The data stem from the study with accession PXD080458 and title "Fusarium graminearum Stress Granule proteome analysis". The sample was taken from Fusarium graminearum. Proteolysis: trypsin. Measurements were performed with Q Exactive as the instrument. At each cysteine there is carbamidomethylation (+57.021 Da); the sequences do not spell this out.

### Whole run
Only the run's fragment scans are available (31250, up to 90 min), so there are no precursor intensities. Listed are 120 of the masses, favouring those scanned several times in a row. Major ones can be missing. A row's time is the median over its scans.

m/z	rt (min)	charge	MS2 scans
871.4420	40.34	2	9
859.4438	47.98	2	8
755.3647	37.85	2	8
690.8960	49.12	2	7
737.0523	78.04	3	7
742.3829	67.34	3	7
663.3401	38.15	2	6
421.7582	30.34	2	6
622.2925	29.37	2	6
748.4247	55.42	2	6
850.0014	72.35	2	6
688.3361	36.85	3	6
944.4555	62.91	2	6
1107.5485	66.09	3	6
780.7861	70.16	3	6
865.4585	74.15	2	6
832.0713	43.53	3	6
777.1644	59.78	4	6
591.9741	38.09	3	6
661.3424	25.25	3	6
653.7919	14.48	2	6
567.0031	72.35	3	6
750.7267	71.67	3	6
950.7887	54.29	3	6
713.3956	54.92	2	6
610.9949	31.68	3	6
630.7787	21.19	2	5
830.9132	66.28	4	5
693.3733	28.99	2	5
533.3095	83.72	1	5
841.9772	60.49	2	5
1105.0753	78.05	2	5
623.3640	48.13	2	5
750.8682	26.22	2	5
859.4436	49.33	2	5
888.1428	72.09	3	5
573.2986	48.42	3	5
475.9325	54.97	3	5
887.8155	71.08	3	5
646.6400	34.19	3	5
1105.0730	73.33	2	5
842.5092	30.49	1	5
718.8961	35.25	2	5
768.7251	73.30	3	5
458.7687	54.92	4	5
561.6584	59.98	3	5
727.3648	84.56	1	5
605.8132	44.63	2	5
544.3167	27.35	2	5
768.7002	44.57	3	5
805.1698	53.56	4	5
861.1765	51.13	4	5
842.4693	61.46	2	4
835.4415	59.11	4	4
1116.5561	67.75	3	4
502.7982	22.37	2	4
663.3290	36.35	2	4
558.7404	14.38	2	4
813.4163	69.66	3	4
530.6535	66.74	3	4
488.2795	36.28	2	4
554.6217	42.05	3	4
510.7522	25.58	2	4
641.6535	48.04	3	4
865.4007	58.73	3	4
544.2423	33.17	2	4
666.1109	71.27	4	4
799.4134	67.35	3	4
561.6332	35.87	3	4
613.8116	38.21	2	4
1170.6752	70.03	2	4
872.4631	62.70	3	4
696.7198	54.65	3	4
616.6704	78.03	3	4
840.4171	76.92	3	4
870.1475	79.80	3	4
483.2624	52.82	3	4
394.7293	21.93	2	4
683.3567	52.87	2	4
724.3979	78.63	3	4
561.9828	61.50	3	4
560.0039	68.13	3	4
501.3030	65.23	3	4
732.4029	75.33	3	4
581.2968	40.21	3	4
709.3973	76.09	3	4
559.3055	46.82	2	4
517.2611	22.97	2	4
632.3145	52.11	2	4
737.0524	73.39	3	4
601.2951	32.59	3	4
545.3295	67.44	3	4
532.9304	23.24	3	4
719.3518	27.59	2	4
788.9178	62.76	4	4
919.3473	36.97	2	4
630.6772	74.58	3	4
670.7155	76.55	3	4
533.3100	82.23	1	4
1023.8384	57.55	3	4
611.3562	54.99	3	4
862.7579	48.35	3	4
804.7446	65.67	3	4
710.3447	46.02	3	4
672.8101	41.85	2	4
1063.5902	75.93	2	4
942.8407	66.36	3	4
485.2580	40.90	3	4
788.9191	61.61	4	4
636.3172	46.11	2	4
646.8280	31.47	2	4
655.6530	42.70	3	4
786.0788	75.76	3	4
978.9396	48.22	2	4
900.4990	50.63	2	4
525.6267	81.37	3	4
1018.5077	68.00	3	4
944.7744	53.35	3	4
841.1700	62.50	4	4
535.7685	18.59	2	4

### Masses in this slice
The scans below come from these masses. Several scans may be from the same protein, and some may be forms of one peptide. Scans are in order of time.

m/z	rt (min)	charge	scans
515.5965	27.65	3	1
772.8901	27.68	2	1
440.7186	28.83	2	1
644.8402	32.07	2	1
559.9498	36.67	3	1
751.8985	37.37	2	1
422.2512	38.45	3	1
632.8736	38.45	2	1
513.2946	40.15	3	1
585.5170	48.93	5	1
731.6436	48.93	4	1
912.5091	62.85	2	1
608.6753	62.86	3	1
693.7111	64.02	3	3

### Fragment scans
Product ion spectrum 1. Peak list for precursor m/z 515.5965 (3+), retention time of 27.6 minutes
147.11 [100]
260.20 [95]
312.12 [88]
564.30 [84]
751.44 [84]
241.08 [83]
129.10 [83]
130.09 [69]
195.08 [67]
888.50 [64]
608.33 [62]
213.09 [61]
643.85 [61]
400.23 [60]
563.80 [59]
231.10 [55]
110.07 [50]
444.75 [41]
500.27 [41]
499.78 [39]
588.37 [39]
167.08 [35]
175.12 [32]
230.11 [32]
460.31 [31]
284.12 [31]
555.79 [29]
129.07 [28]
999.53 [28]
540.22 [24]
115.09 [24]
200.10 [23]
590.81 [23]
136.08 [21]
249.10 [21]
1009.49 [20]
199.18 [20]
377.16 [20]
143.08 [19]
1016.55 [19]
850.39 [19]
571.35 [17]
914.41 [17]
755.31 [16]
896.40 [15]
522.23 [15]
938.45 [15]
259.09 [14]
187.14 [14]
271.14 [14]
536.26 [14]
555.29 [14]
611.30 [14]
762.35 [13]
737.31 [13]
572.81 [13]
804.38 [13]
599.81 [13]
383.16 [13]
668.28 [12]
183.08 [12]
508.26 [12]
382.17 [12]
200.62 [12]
Top hit: EEAAQQHYQSILK - 99%
Ions assigned:
m/z 110.07: imm. H
m/z 115.09: internal AA-CO
m/z 129.10: y1-H2O
m/z 130.09: y1-NH3
m/z 136.08: imm. Y
m/z 143.08: internal AA
m/z 147.11: y1
m/z 187.14: y3++
m/z 200.10: internal AQ
m/z 231.10: a2
m/z 241.08: b2-H2O
m/z 259.09: b2
m/z 260.20: y2
m/z 271.14: internal AAQ
m/z 312.12: b3-H2O
m/z 383.16: b4-H2O
m/z 444.75: y7++
m/z 460.31: y4
m/z 499.78: y8-H2O++
m/z 500.27: y8-NH3++
m/z 563.80: y9-H2O++
m/z 564.30: y9-NH3++
m/z 571.35: y5-NH3
m/z 572.81: y9++
m/z 588.37: y5
m/z 599.81: y10-NH3++
m/z 608.33: y10++
m/z 643.85: y11++
m/z 751.44: y6
m/z 888.50: y7
m/z 999.53: y8-NH3
m/z 1016.55: y8

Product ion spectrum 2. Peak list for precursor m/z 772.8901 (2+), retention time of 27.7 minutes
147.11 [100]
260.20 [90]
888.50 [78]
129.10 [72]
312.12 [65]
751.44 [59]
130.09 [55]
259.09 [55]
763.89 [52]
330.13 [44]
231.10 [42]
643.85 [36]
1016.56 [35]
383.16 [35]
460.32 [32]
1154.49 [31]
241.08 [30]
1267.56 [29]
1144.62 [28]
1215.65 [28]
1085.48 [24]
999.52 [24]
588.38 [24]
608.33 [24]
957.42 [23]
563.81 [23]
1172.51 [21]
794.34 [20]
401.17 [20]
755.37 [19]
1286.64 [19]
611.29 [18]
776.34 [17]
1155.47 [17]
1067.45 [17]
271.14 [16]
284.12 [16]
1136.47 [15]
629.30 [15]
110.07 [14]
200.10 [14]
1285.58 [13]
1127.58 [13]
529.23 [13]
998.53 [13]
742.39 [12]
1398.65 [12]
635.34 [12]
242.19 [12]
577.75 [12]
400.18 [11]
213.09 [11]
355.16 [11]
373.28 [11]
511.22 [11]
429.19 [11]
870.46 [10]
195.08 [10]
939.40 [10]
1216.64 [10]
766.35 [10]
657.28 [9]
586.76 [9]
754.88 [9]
The same neutral mass as scan 1, in a different charge state and at about the same time. The peaks in common include that scan's y2, y4, y5, y6, y7, y8, y10++ and y11++.
Top hit: EEAAQQHYQSILK - 99%
Ions assigned:
m/z 110.07: imm. H
m/z 129.10: y1-H2O
m/z 130.09: y1-NH3
m/z 147.11: y1
m/z 200.10: internal AQ
m/z 231.10: a2
m/z 241.08: b2-H2O
m/z 242.19: y2-H2O
m/z 259.09: b2
m/z 260.20: y2
m/z 271.14: internal AAQ
m/z 312.12: b3-H2O
m/z 330.13: b3
m/z 373.28: y3
m/z 383.16: b4-H2O
m/z 400.18: internal EAAQ
m/z 401.17: b4
m/z 429.19: internal QHY
m/z 460.32: y4
m/z 511.22: b5-H2O
m/z 529.23: b5
m/z 563.81: y9-H2O++
m/z 577.75: b10-H2O++
m/z 586.76: b10++
m/z 588.38: y5
m/z 608.33: y10++
m/z 635.34: y11-NH3++
m/z 643.85: y11++
m/z 657.28: b6
m/z 751.44: y6
m/z 763.89: precursor-H2O++
m/z 766.35: a7
m/z 776.34: b7-H2O
m/z 794.34: b7
m/z 888.50: y7
m/z 939.40: b8-H2O
m/z 957.42: b8
m/z 999.52: y8-NH3
m/z 1016.56: y8
m/z 1067.45: b9-H2O
m/z 1085.48: b9
m/z 1127.58: y9-NH3
m/z 1144.62: y9
m/z 1154.49: b10-H2O
m/z 1155.47: b10-NH3
m/z 1172.51: b10
m/z 1215.65: y10
m/z 1267.56: b11-H2O
m/z 1285.58: b11

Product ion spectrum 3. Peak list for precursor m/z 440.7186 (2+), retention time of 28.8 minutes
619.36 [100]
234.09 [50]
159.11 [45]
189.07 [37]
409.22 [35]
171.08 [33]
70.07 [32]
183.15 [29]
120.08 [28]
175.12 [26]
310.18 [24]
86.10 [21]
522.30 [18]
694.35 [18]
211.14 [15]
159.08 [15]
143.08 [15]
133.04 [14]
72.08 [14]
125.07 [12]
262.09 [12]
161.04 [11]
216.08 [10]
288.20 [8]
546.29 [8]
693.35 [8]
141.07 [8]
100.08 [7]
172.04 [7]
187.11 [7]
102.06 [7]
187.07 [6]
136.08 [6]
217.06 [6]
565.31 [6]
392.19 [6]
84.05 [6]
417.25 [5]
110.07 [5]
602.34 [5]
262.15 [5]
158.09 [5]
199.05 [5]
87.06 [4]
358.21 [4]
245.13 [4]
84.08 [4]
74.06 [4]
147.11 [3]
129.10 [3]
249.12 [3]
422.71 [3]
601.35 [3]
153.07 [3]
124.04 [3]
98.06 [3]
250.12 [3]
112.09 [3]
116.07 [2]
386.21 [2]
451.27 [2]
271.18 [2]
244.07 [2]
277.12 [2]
Top hit: CTPIFSR - 90%
Ions assigned:
m/z 70.07: imm. P
m/z 74.06: imm. T
m/z 86.10: imm. L/I
m/z 112.09: imm. R-NH3
m/z 120.08: imm. F
m/z 133.04: a1
m/z 158.09: y1-NH3
m/z 175.12: y1
m/z 183.15: internal PI-CO
m/z 211.14: internal PI
m/z 234.09: a2
m/z 244.07: b2-H2O
m/z 245.13: y2-NH3
m/z 262.09: b2
m/z 262.15: y2
m/z 310.18: y5++
m/z 358.21: internal PIF
m/z 392.19: y3-NH3
m/z 409.22: y3
m/z 522.30: y4
m/z 601.35: y5-H2O
m/z 602.34: y5-NH3
m/z 619.36: y5

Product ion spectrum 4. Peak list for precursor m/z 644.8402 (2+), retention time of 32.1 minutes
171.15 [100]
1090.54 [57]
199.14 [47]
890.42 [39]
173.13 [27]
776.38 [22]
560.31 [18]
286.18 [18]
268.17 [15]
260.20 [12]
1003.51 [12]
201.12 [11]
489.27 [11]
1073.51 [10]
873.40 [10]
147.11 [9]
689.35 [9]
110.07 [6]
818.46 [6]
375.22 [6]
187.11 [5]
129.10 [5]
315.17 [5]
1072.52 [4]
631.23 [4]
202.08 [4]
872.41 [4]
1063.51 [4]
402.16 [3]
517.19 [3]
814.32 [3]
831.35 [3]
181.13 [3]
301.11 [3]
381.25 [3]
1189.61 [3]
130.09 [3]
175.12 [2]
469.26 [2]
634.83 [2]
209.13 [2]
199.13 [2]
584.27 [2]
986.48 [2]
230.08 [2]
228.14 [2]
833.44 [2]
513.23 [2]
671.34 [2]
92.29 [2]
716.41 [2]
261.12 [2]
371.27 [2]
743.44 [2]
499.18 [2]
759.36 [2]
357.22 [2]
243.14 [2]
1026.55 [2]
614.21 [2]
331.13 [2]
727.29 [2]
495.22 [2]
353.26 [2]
Top hit: VVSLNSEANDLK - 99%
Ions assigned:
m/z 129.10: y1-H2O
m/z 130.09: y1-NH3
m/z 147.11: y1
m/z 171.15: a2
m/z 173.13: internal SL-CO
m/z 181.13: b2-H2O
m/z 187.11: internal VS
m/z 199.14: b2
m/z 201.12: internal SL
m/z 202.08: internal NS
m/z 228.14: internal LN
m/z 230.08: internal ND
m/z 260.20: y2
m/z 268.17: b3-H2O
m/z 286.18: b3
m/z 301.11: internal AND
m/z 315.17: internal SLN
m/z 331.13: internal NSE
m/z 357.22: y3-H2O
m/z 375.22: y3
m/z 381.25: b4-H2O
m/z 402.16: internal NSEA
m/z 489.27: y4
m/z 560.31: y5
m/z 671.34: y6-H2O
m/z 689.35: y6
m/z 759.36: y7-NH3
m/z 776.38: y7
m/z 872.41: y8-H2O
m/z 873.40: y8-NH3
m/z 890.42: y8
m/z 986.48: y9-NH3
m/z 1003.51: y9
m/z 1072.52: y10-H2O
m/z 1073.51: y10-NH3
m/z 1090.54: y10
m/z 1189.61: y11

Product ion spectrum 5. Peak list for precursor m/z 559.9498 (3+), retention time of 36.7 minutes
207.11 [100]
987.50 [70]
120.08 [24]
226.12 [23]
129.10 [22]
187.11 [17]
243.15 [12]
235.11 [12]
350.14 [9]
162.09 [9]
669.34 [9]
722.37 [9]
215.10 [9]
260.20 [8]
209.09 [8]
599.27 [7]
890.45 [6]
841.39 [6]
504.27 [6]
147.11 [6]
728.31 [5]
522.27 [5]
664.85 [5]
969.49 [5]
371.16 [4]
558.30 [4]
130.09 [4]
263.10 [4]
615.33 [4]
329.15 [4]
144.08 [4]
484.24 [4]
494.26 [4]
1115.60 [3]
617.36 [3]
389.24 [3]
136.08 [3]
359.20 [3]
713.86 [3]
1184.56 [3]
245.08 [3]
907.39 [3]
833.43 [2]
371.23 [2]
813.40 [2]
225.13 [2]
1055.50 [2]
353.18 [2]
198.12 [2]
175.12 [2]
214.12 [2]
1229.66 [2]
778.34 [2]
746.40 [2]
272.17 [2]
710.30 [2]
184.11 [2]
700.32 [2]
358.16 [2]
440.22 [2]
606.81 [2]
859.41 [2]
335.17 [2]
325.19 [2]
Top hit: SFDVNKPGSEIDELK - 99%
Ions assigned:
m/z 120.08: imm. F
m/z 129.10: y1-H2O
m/z 130.09: y1-NH3
m/z 147.11: y1
m/z 187.11: internal DV-CO
m/z 207.11: a2
m/z 214.12: internal VN
m/z 215.10: internal DV
m/z 235.11: b2
m/z 243.15: internal NK
m/z 245.08: internal DE
m/z 260.20: y2
m/z 263.10: internal FD
m/z 329.15: internal DVN
m/z 350.14: b3
m/z 358.16: internal EID
m/z 371.16: internal PGSE
m/z 371.23: y3-H2O
m/z 389.24: y3
m/z 484.24: internal PGSEI
m/z 494.26: y9++
m/z 504.27: y4
m/z 558.30: y10++
m/z 599.27: internal PGSEID
m/z 606.81: y11-NH3++
m/z 615.33: y11++
m/z 617.36: y5
m/z 664.85: y12++
m/z 713.86: y13-NH3++
m/z 722.37: y13++
m/z 746.40: y6
m/z 833.43: y7
m/z 890.45: y8
m/z 969.49: y9-H2O
m/z 987.50: y9
m/z 1115.60: y10
Probable co-eluting peptide: HPEEVADEVFYSPR/3 at m/z 558.93, with y1 175.12, y2 272.17, y3 359.20, y4 522.27, y5 669.34, b7 778.34, b8 907.39

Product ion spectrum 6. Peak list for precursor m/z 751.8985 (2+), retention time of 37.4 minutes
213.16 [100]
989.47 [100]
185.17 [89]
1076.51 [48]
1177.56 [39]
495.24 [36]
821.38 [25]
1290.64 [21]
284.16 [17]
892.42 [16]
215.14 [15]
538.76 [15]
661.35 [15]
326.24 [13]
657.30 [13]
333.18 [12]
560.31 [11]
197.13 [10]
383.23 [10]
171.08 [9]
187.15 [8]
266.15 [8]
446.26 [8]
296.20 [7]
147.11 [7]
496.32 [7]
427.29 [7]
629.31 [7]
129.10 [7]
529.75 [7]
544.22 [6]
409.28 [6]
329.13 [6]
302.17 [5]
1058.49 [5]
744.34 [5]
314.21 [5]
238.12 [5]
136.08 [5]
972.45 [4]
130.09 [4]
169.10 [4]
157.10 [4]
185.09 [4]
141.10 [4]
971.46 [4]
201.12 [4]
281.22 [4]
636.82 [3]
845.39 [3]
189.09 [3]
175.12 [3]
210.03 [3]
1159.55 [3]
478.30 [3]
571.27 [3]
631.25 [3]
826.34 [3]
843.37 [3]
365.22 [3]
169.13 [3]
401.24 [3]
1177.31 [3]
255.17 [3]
Top hit: LVLTSPACTNIGEK - 99%
Ions assigned:
m/z 129.10: y1-H2O
m/z 130.09: y1-NH3
m/z 141.10: internal PA-CO
m/z 147.11: y1
m/z 157.10: internal SP-CO
m/z 169.10: internal PA
m/z 171.08: internal TS-H2O
m/z 185.09: internal SP
m/z 185.17: a2
m/z 187.15: internal LT-CO
m/z 189.09: internal TS
m/z 197.13: internal LT-H2O
m/z 213.16: b2
m/z 215.14: internal LT
m/z 284.16: internal LTS-H2O
m/z 296.20: internal VLT-H2O
m/z 302.17: internal LTS
m/z 314.21: internal VLT
m/z 326.24: b3
m/z 329.13: internal PAC
m/z 333.18: y3
m/z 401.24: internal VLTS
m/z 409.28: b4-H2O
m/z 427.29: b4
m/z 446.26: y4
m/z 495.24: y9++
m/z 496.32: b5-H2O
m/z 529.75: y10-H2O++
m/z 538.76: y10++
m/z 544.22: internal PACTN
m/z 560.31: y5
m/z 636.82: y12-H2O++
m/z 657.30: internal PACTNI
m/z 661.35: y6
m/z 821.38: y7
m/z 892.42: y8
m/z 971.46: y9-H2O
m/z 972.45: y9-NH3
m/z 989.47: y9
m/z 1058.49: y10-H2O
m/z 1076.51: y10
m/z 1159.55: y11-H2O
m/z 1177.56: y11
m/z 1290.64: y12

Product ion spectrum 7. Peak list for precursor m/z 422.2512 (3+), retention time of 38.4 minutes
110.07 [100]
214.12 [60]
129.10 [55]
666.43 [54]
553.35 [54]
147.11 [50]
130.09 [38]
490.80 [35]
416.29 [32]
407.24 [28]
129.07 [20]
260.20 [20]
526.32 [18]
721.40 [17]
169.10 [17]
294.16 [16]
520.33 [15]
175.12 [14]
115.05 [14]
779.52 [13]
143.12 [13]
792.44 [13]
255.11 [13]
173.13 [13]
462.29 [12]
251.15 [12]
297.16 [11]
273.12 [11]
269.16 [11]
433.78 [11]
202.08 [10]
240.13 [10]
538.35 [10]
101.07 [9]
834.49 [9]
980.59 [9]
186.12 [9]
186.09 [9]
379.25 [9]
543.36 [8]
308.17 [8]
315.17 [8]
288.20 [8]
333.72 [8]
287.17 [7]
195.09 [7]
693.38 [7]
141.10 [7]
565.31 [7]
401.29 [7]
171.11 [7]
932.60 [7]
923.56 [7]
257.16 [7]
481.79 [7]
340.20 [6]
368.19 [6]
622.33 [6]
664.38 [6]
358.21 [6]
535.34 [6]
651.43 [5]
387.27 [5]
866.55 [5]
Top hit: GGVAGGSILHGVIK - 99%
Ions assigned:
m/z 101.07: internal AG-CO
m/z 110.07: imm. H
m/z 115.05: b2
m/z 129.07: internal AG
m/z 129.10: y1-H2O
m/z 130.09: y1-NH3
m/z 143.12: internal VA-CO
m/z 147.11: y1
m/z 171.11: internal VA
m/z 186.09: internal AGG
m/z 186.12: a3
m/z 195.09: internal HG
m/z 202.08: internal GGS
m/z 214.12: b3
m/z 251.15: internal LH
m/z 260.20: y2
m/z 273.12: internal AGGS
m/z 294.16: internal HGV
m/z 308.17: internal LHG
m/z 315.17: internal GGSI
m/z 333.72: y6++
m/z 407.24: internal LHGV
m/z 416.29: y4
m/z 433.78: y8++
m/z 462.29: y9++
m/z 481.79: y10-H2O++
m/z 490.80: y10++
m/z 526.32: y11++
m/z 553.35: y5
m/z 666.43: y6
m/z 779.52: y7
m/z 866.55: y8
m/z 923.56: y9
m/z 980.59: y10
Probable co-eluting peptide: HPESYHPAILHLLR/4 at m/z 421.48, with y1 175.12, y2 288.20, y3 401.29, y4 538.35, y5 651.43, y8 932.60

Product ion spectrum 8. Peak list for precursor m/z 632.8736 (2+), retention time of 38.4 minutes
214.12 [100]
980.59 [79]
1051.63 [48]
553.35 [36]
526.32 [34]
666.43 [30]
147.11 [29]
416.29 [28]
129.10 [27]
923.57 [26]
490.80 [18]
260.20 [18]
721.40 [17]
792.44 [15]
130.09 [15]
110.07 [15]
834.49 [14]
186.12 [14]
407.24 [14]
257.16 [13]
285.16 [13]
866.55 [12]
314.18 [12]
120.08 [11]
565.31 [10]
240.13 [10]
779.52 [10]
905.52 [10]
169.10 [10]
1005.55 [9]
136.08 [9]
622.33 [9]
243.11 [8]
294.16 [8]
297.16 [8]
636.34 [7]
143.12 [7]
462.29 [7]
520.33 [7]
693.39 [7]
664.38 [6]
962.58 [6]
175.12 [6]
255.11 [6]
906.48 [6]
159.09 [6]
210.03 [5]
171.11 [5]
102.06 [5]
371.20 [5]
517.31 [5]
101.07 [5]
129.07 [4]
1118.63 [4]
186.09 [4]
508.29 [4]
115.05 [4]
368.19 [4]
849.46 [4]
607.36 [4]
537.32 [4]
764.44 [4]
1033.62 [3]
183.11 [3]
Same neutral mass as scan 7, at another charge and at about the same time. Recurring here: scan 7's y6, y7, y8, y9, y9++, y10, y10++ and y11++.
Top hit: GGVAGGSILHGVIK - 99%
Ions assigned:
m/z 101.07: internal AG-CO
m/z 110.07: imm. H
m/z 115.05: b2
m/z 129.07: internal AG
m/z 129.10: y1-H2O
m/z 130.09: y1-NH3
m/z 143.12: internal VA-CO
m/z 147.11: y1
m/z 171.11: internal VA
m/z 186.09: internal AGG
m/z 186.12: a3
m/z 214.12: b3
m/z 257.16: a4
m/z 260.20: y2
m/z 285.16: b4
m/z 294.16: internal HGV
m/z 407.24: internal LHGV
m/z 416.29: y4
m/z 462.29: y9++
m/z 490.80: y10++
m/z 517.31: y11-H2O++
m/z 526.32: y11++
m/z 553.35: y5
m/z 666.43: y6
m/z 779.52: y7
m/z 849.46: b10
m/z 866.55: y8
m/z 906.48: b11
m/z 923.57: y9
m/z 962.58: y10-H2O
m/z 980.59: y10
m/z 1005.55: b12
m/z 1033.62: y11-H2O
m/z 1051.63: y11
m/z 1118.63: b13

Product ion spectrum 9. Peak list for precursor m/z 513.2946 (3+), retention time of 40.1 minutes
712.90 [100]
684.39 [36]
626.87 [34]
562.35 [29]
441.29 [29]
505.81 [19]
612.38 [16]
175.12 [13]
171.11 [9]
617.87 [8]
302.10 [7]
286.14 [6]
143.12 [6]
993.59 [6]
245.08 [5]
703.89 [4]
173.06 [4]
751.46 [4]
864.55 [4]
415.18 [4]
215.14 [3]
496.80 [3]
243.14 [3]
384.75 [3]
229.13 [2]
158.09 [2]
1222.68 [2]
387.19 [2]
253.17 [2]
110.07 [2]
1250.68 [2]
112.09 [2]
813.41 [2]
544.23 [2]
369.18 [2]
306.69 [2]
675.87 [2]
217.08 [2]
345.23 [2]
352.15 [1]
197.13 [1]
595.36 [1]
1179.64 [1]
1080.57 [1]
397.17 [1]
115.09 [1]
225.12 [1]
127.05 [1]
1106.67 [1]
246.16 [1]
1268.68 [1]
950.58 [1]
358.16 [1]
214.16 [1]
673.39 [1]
Top hit: LGDEIEIRPGIVAR - 99%
Ions assigned:
m/z 112.09: imm. R-NH3
m/z 143.12: a2
m/z 158.09: y1-NH3
m/z 171.11: b2
m/z 173.06: internal GD
m/z 175.12: y1
m/z 215.14: internal EI-CO
m/z 217.08: internal DE-CO
m/z 225.12: internal EI-H2O
m/z 229.13: y2-NH3
m/z 243.14: internal EI
m/z 245.08: internal DE
m/z 246.16: y2
m/z 286.14: b3
m/z 302.10: internal GDE
m/z 306.69: y6++
m/z 345.23: y3
m/z 358.16: internal DEI
m/z 384.75: y7++
m/z 387.19: a4
m/z 397.17: b4-H2O
m/z 415.18: b4
m/z 441.29: y8++
m/z 496.80: y9-H2O++
m/z 505.81: y9++
m/z 562.35: y10++
m/z 595.36: y6-NH3
m/z 612.38: y6
m/z 617.87: y11-H2O++
m/z 626.87: y11++
m/z 675.87: y12-NH3++
m/z 684.39: y12++
m/z 703.89: y13-H2O++
m/z 712.90: y13++
m/z 751.46: y7-NH3
m/z 864.55: y8-NH3
m/z 993.59: y9-NH3
m/z 1080.57: b10
m/z 1106.67: y10-NH3

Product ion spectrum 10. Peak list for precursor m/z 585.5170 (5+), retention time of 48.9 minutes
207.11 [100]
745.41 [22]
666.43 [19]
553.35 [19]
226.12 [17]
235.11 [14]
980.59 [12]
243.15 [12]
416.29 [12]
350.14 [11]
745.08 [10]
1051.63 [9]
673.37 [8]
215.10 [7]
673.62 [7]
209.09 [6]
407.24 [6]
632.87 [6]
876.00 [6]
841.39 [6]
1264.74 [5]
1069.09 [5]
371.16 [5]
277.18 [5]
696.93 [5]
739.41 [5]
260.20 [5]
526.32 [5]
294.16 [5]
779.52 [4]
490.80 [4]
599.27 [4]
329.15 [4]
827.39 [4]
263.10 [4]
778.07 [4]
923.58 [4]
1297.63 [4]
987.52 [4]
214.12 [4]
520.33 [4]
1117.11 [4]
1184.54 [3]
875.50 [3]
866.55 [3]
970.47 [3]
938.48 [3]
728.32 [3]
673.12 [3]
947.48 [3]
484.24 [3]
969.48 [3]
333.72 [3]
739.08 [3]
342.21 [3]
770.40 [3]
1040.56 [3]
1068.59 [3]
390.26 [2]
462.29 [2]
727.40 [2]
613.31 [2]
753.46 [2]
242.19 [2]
Against scan 5, this peptide measures about 1245.72 Da heavier. Shared peaks include scan 5's b2, b3 and y2. Moved by the same mass, divided by the ion's charge: that scan's y9++ to 1117.11 (y23++ here).
Top hit: SFDVNKPGSEIDELKGGVAGGSILHGVIK - 99%
Ions assigned:
m/z 207.11: a2
m/z 214.12: internal VN
m/z 215.10: internal DV
m/z 235.11: b2
m/z 242.19: y2-H2O
m/z 243.15: internal NK
m/z 260.20: y2
m/z 263.10: internal FD
m/z 277.18: y5++
m/z 294.16: internal HGV
m/z 329.15: internal DVN
m/z 333.72: y6++
m/z 342.21: internal VNK
m/z 350.14: b3
m/z 371.16: internal PGSE
m/z 390.26: y7++
m/z 407.24: internal LHGV
m/z 416.29: y4
m/z 462.29: y9++
m/z 484.24: internal PGSEI
m/z 490.80: y10++
m/z 526.32: y11++
m/z 553.35: y5
m/z 599.27: internal PGSEID
m/z 632.87: y14++
m/z 666.43: y6
m/z 696.93: y15++
m/z 745.08: y23+++
m/z 745.41: y23+++ iso1
m/z 753.46: y16++
m/z 779.52: y7
m/z 866.55: y8
m/z 875.50: y18++
m/z 876.00: y18++ iso1
m/z 923.58: y9
m/z 980.59: y10
m/z 1051.63: y11
m/z 1068.59: y22++
m/z 1069.09: y22++ iso1
m/z 1117.11: y23++
m/z 1264.74: y14

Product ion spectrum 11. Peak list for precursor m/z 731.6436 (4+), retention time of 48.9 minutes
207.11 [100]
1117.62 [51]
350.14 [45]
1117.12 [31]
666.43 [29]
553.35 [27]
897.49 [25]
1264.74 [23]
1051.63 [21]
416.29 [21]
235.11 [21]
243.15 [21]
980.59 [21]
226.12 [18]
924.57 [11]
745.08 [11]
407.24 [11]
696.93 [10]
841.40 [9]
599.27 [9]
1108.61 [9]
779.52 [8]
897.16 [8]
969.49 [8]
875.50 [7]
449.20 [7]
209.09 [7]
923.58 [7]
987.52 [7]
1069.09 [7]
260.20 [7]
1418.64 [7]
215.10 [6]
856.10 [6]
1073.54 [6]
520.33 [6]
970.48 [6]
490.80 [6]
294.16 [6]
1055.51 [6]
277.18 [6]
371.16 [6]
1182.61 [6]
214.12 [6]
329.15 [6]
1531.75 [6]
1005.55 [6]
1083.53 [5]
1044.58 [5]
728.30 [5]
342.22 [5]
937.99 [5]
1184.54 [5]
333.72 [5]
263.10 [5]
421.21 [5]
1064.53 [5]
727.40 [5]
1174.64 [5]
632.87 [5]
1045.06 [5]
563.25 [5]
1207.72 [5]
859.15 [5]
Same neutral mass as scan 10, at another charge and at about the same time. Shared peaks include that scan's y10++, y11, y14, y14++, y15++, y18++, y23++ and y23+++.
Top hit: SFDVNKPGSEIDELKGGVAGGSILHGVIK - 99%
Ions assigned:
m/z 207.11: a2
m/z 214.12: internal VN
m/z 215.10: internal DV
m/z 235.11: b2
m/z 243.15: internal NK
m/z 260.20: y2
m/z 263.10: internal FD
m/z 277.18: y5++
m/z 294.16: internal HGV
m/z 329.15: internal DVN
m/z 333.72: y6++
m/z 342.22: internal VNK
m/z 350.14: b3
m/z 371.16: internal PGSE
m/z 407.24: internal LHGV
m/z 416.29: y4
m/z 421.21: a4
m/z 449.20: b4
m/z 490.80: y10++
m/z 553.35: y5
m/z 563.25: b5
m/z 599.27: internal PGSEID
m/z 632.87: y14++
m/z 666.43: y6
m/z 696.93: y15++
m/z 727.40: precursor-NH3++++
m/z 745.08: y23+++
m/z 779.52: y7
m/z 875.50: y18++
m/z 897.16: y27+++
m/z 923.58: y9
m/z 980.59: y10
m/z 1051.63: y11
m/z 1064.53: b22-NH3++
m/z 1108.61: y23-NH3++
m/z 1117.12: y23++
m/z 1117.62: y23++ iso1
m/z 1207.72: y13
m/z 1264.74: y14
m/z 1418.64: b13
m/z 1531.75: b14

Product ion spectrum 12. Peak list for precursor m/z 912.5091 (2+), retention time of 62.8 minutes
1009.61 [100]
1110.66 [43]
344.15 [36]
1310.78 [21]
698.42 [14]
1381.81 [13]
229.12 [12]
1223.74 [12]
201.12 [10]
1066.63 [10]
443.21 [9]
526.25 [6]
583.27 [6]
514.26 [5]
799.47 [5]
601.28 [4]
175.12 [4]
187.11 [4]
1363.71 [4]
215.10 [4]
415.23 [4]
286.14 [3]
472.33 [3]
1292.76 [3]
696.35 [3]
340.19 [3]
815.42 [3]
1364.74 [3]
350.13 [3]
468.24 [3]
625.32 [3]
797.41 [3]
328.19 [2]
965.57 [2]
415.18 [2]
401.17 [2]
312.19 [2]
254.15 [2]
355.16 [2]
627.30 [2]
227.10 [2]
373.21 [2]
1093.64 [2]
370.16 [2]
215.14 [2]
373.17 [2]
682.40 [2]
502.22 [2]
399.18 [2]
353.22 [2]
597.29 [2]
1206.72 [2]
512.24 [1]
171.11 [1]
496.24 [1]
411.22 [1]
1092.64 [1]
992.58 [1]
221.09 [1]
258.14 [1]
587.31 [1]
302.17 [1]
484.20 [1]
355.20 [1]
Top hit: DLDVASLTPLTPEIIAR - 99%
Ions assigned:
m/z 171.11: internal VA
m/z 175.12: y1
m/z 187.11: internal DV-CO
m/z 201.12: a2
m/z 215.10: internal DV
m/z 215.14: internal LT
m/z 227.10: internal PE
m/z 229.12: b2
m/z 258.14: internal VAS
m/z 286.14: internal DVA
m/z 302.17: internal SLT
m/z 312.19: internal LTP
m/z 328.19: internal LDV
m/z 340.19: internal PEI
m/z 344.15: b3
m/z 373.21: internal ASLT
m/z 443.21: b4
m/z 472.33: y4
m/z 496.24: b5-H2O
m/z 514.26: b5
m/z 583.27: b6-H2O
m/z 601.28: b6
m/z 682.40: y13-H2O++
m/z 696.35: b7-H2O
m/z 698.42: y6
m/z 797.41: b8-H2O
m/z 799.47: y7
m/z 815.42: b8
m/z 992.58: y9-NH3
m/z 1009.61: y9
m/z 1092.64: y10-H2O
m/z 1093.64: y10-H2O iso1
m/z 1110.66: y10
m/z 1206.72: y11-NH3
m/z 1223.74: y11
m/z 1292.76: y12-H2O
m/z 1310.78: y12
m/z 1381.81: y13

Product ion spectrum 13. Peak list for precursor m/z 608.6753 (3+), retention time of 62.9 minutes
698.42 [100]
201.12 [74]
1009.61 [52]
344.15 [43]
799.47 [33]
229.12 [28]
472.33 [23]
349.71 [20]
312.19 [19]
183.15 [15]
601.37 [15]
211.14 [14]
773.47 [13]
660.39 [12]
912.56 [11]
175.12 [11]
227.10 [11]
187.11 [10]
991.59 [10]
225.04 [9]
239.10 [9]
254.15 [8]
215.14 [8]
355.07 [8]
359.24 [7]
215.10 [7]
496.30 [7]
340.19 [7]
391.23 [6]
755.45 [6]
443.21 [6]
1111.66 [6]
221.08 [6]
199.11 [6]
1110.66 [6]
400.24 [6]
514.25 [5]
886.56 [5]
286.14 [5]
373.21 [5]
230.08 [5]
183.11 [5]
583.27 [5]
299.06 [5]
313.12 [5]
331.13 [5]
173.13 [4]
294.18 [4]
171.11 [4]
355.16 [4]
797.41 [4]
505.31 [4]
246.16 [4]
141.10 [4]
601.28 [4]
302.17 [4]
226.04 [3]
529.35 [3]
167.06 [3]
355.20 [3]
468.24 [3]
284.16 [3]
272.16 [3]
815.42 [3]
Same neutral mass as scan 12, in a different charge state and at about the same time. The peaks in common include that scan's b6, b8, y1, y4, y6, y7, y9 and y10.
Top hit: DLDVASLTPLTPEIIAR - 99%
Ions assigned:
m/z 171.11: internal VA
m/z 175.12: y1
m/z 183.15: internal PL-CO
m/z 187.11: internal DV-CO
m/z 199.11: internal TP
m/z 201.12: a2
m/z 211.14: internal PL
m/z 215.10: internal DV
m/z 215.14: internal LT
m/z 227.10: internal PE
m/z 229.12: b2
m/z 246.16: y2
m/z 254.15: internal ASL-H2O
m/z 272.16: internal ASL
m/z 284.16: internal SLT-H2O
m/z 286.14: internal DVA
m/z 294.18: internal LTP-H2O
m/z 302.17: internal SLT
m/z 312.19: internal LTP
m/z 340.19: internal PEI
m/z 344.15: b3
m/z 349.71: y6++
m/z 359.24: y3
m/z 391.23: y7-H2O++
m/z 400.24: y7++
m/z 443.21: b4
m/z 472.33: y4
m/z 496.30: y9-H2O++
m/z 505.31: y9++
m/z 514.25: b5
m/z 583.27: b6-H2O
m/z 601.28: b6
m/z 601.37: y5
m/z 698.42: y6
m/z 797.41: b8-H2O
m/z 799.47: y7
m/z 815.42: b8
m/z 912.56: y8
m/z 991.59: y9-H2O
m/z 1009.61: y9
m/z 1110.66: y10
m/z 1111.66: y10 iso1

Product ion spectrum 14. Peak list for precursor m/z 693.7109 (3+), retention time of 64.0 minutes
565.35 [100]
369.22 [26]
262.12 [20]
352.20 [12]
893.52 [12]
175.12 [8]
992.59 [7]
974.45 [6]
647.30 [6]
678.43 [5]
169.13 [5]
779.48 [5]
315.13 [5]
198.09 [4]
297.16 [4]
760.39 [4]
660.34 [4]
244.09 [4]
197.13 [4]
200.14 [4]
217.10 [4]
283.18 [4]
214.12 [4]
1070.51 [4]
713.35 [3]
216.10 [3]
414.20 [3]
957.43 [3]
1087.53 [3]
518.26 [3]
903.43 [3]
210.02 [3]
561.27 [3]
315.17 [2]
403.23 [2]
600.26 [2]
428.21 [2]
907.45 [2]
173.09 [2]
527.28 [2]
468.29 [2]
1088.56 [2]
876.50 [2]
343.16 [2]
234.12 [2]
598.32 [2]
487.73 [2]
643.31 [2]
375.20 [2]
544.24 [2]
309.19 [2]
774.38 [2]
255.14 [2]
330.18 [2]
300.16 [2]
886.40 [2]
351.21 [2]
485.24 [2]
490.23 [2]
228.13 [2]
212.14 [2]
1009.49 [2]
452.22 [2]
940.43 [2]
Top hit: FNIDAVNEAIVNTIPVPPR - 99%
Ions assigned:
m/z 169.13: internal PV-CO
m/z 175.12: y1
m/z 197.13: internal PV
m/z 198.09: internal NT-H2O
m/z 200.14: internal NI-CO
m/z 214.12: internal VN
m/z 216.10: internal NT
m/z 228.13: internal NI
m/z 234.12: a2
m/z 244.09: internal NE
m/z 255.14: y2-NH3
m/z 262.12: b2
m/z 283.18: y5++
m/z 297.16: internal VNT-H2O
m/z 300.16: internal IDA
m/z 315.13: internal NEA
m/z 315.17: internal VNT
m/z 343.16: internal NID
m/z 351.21: y3-H2O
m/z 352.20: y3-NH3
m/z 369.22: y3
m/z 375.20: b3
m/z 414.20: internal NIDA
m/z 428.21: internal NEAI
m/z 468.29: y4
m/z 490.23: b4
m/z 544.24: b5-NH3
m/z 561.27: b5
m/z 565.35: y5
m/z 643.31: b6-NH3
m/z 660.34: b6
m/z 678.43: y6
m/z 774.38: b7
m/z 779.48: y7
m/z 876.50: y8-NH3
m/z 886.40: b8-NH3
m/z 893.52: y8
m/z 903.43: b8
m/z 957.43: b9-NH3
m/z 974.45: b9
m/z 992.59: y9
m/z 1070.51: b10-NH3
m/z 1087.53: b10

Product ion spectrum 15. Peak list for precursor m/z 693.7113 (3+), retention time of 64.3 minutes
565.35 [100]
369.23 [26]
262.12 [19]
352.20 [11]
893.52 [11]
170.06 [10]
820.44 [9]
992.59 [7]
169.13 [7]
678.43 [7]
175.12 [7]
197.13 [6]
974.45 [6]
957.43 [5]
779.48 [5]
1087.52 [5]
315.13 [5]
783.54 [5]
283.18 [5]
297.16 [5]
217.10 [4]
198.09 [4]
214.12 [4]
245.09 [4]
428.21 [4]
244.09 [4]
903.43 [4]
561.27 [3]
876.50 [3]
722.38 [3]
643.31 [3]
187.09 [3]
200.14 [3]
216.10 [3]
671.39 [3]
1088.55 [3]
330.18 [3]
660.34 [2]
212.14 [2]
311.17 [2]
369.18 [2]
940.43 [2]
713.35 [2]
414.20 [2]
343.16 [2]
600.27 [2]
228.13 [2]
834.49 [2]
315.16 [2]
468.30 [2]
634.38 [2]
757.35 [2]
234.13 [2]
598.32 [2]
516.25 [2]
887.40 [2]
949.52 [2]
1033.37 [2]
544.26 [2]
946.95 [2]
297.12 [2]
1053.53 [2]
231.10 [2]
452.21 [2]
Same precursor as scan 14 and at about the same time. Shared peaks include that scan's y3, y4, y5, y5++, y6, y7, y8 and y9.
Top hit: FNIDAVNEAIVNTIPVPPR - 99%
Ions assigned:
m/z 169.13: internal PV-CO
m/z 175.12: y1
m/z 197.13: internal PV
m/z 198.09: internal NT-H2O
m/z 200.14: internal NI-CO
m/z 214.12: internal VN
m/z 216.10: internal NT
m/z 228.13: internal NI
m/z 234.13: a2
m/z 244.09: internal NE
m/z 245.09: b2-NH3
m/z 262.12: b2
m/z 283.18: y5++
m/z 297.16: internal VNT-H2O
m/z 315.13: internal NEA
m/z 315.16: internal VNT
m/z 343.16: internal NID
m/z 352.20: y3-NH3
m/z 369.23: y3
m/z 414.20: internal NIDA
m/z 428.21: internal NEAI
m/z 468.30: y4
m/z 561.27: b5
m/z 565.35: y5
m/z 643.31: b6-NH3
m/z 660.34: b6
m/z 678.43: y6
m/z 757.35: b7-NH3
m/z 779.48: y7
m/z 876.50: y8-NH3
m/z 893.52: y8
m/z 903.43: b8
m/z 957.43: b9-NH3
m/z 974.45: b9
m/z 992.59: y9

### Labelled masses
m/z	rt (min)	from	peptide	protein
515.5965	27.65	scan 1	EEAAQQHYQSILK	Eukaryotic translation initiation factor 2 subunit gamma (A0A2H3FVL4)
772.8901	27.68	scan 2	EEAAQQHYQSILK	Eukaryotic translation initiation factor 2 subunit gamma (A0A2H3FVL4)
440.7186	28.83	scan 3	CTPIFSR	Eukaryotic translation initiation factor 2 subunit gamma (A0A2H3FVL4)
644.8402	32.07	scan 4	VVSLNSEANDLK	Eukaryotic translation initiation factor 2 subunit gamma (A0A2H3FVL4)
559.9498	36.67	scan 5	SFDVNKPGSEIDELK	Eukaryotic translation initiation factor 2 subunit gamma (A0A2H3FVL4)
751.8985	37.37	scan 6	LVLTSPACTNIGEK	Eukaryotic translation initiation factor 2 subunit gamma (A0A2H3FVL4)
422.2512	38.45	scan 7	GGVAGGSILHGVIK	Eukaryotic translation initiation factor 2 subunit gamma (A0A2H3FVL4)
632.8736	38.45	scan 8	GGVAGGSILHGVIK	Eukaryotic translation initiation factor 2 subunit gamma (A0A2H3FVL4)
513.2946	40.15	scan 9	LGDEIEIRPGIVAR	Eukaryotic translation initiation factor 2 subunit gamma (A0A2H3FVL4)
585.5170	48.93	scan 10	SFDVNKPGSEIDELKGGVAGGSILHGVIK	Eukaryotic translation initiation factor 2 subunit gamma (A0A2H3FVL4)
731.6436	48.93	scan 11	SFDVNKPGSEIDELKGGVAGGSILHGVIK	Eukaryotic translation initiation factor 2 subunit gamma (A0A2H3FVL4)
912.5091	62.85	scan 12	DLDVASLTPLTPEIIAR	Eukaryotic translation initiation factor 2 subunit gamma (A0A2H3FVL4)
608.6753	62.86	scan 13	DLDVASLTPLTPEIIAR	Eukaryotic translation initiation factor 2 subunit gamma (A0A2H3FVL4)
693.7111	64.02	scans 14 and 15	FNIDAVNEAIVNTIPVPPR	Eukaryotic translation initiation factor 2 subunit gamma (A0A2H3FVL4)

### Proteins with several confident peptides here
- Scans 1, 2, 3, 4, 5, 6, 7, 8, 9, 10, 11, 12, 13, 14 and 15: 10 peptides of Eukaryotic translation initiation factor 2 subunit gamma (FUG_LOCUS477297, A0A2H3FVL4, Gibberella zeae). These scans cover residues 62-78, 237-249, 270-288, 301-343, 351-369 and 466-479 of its 509 residues.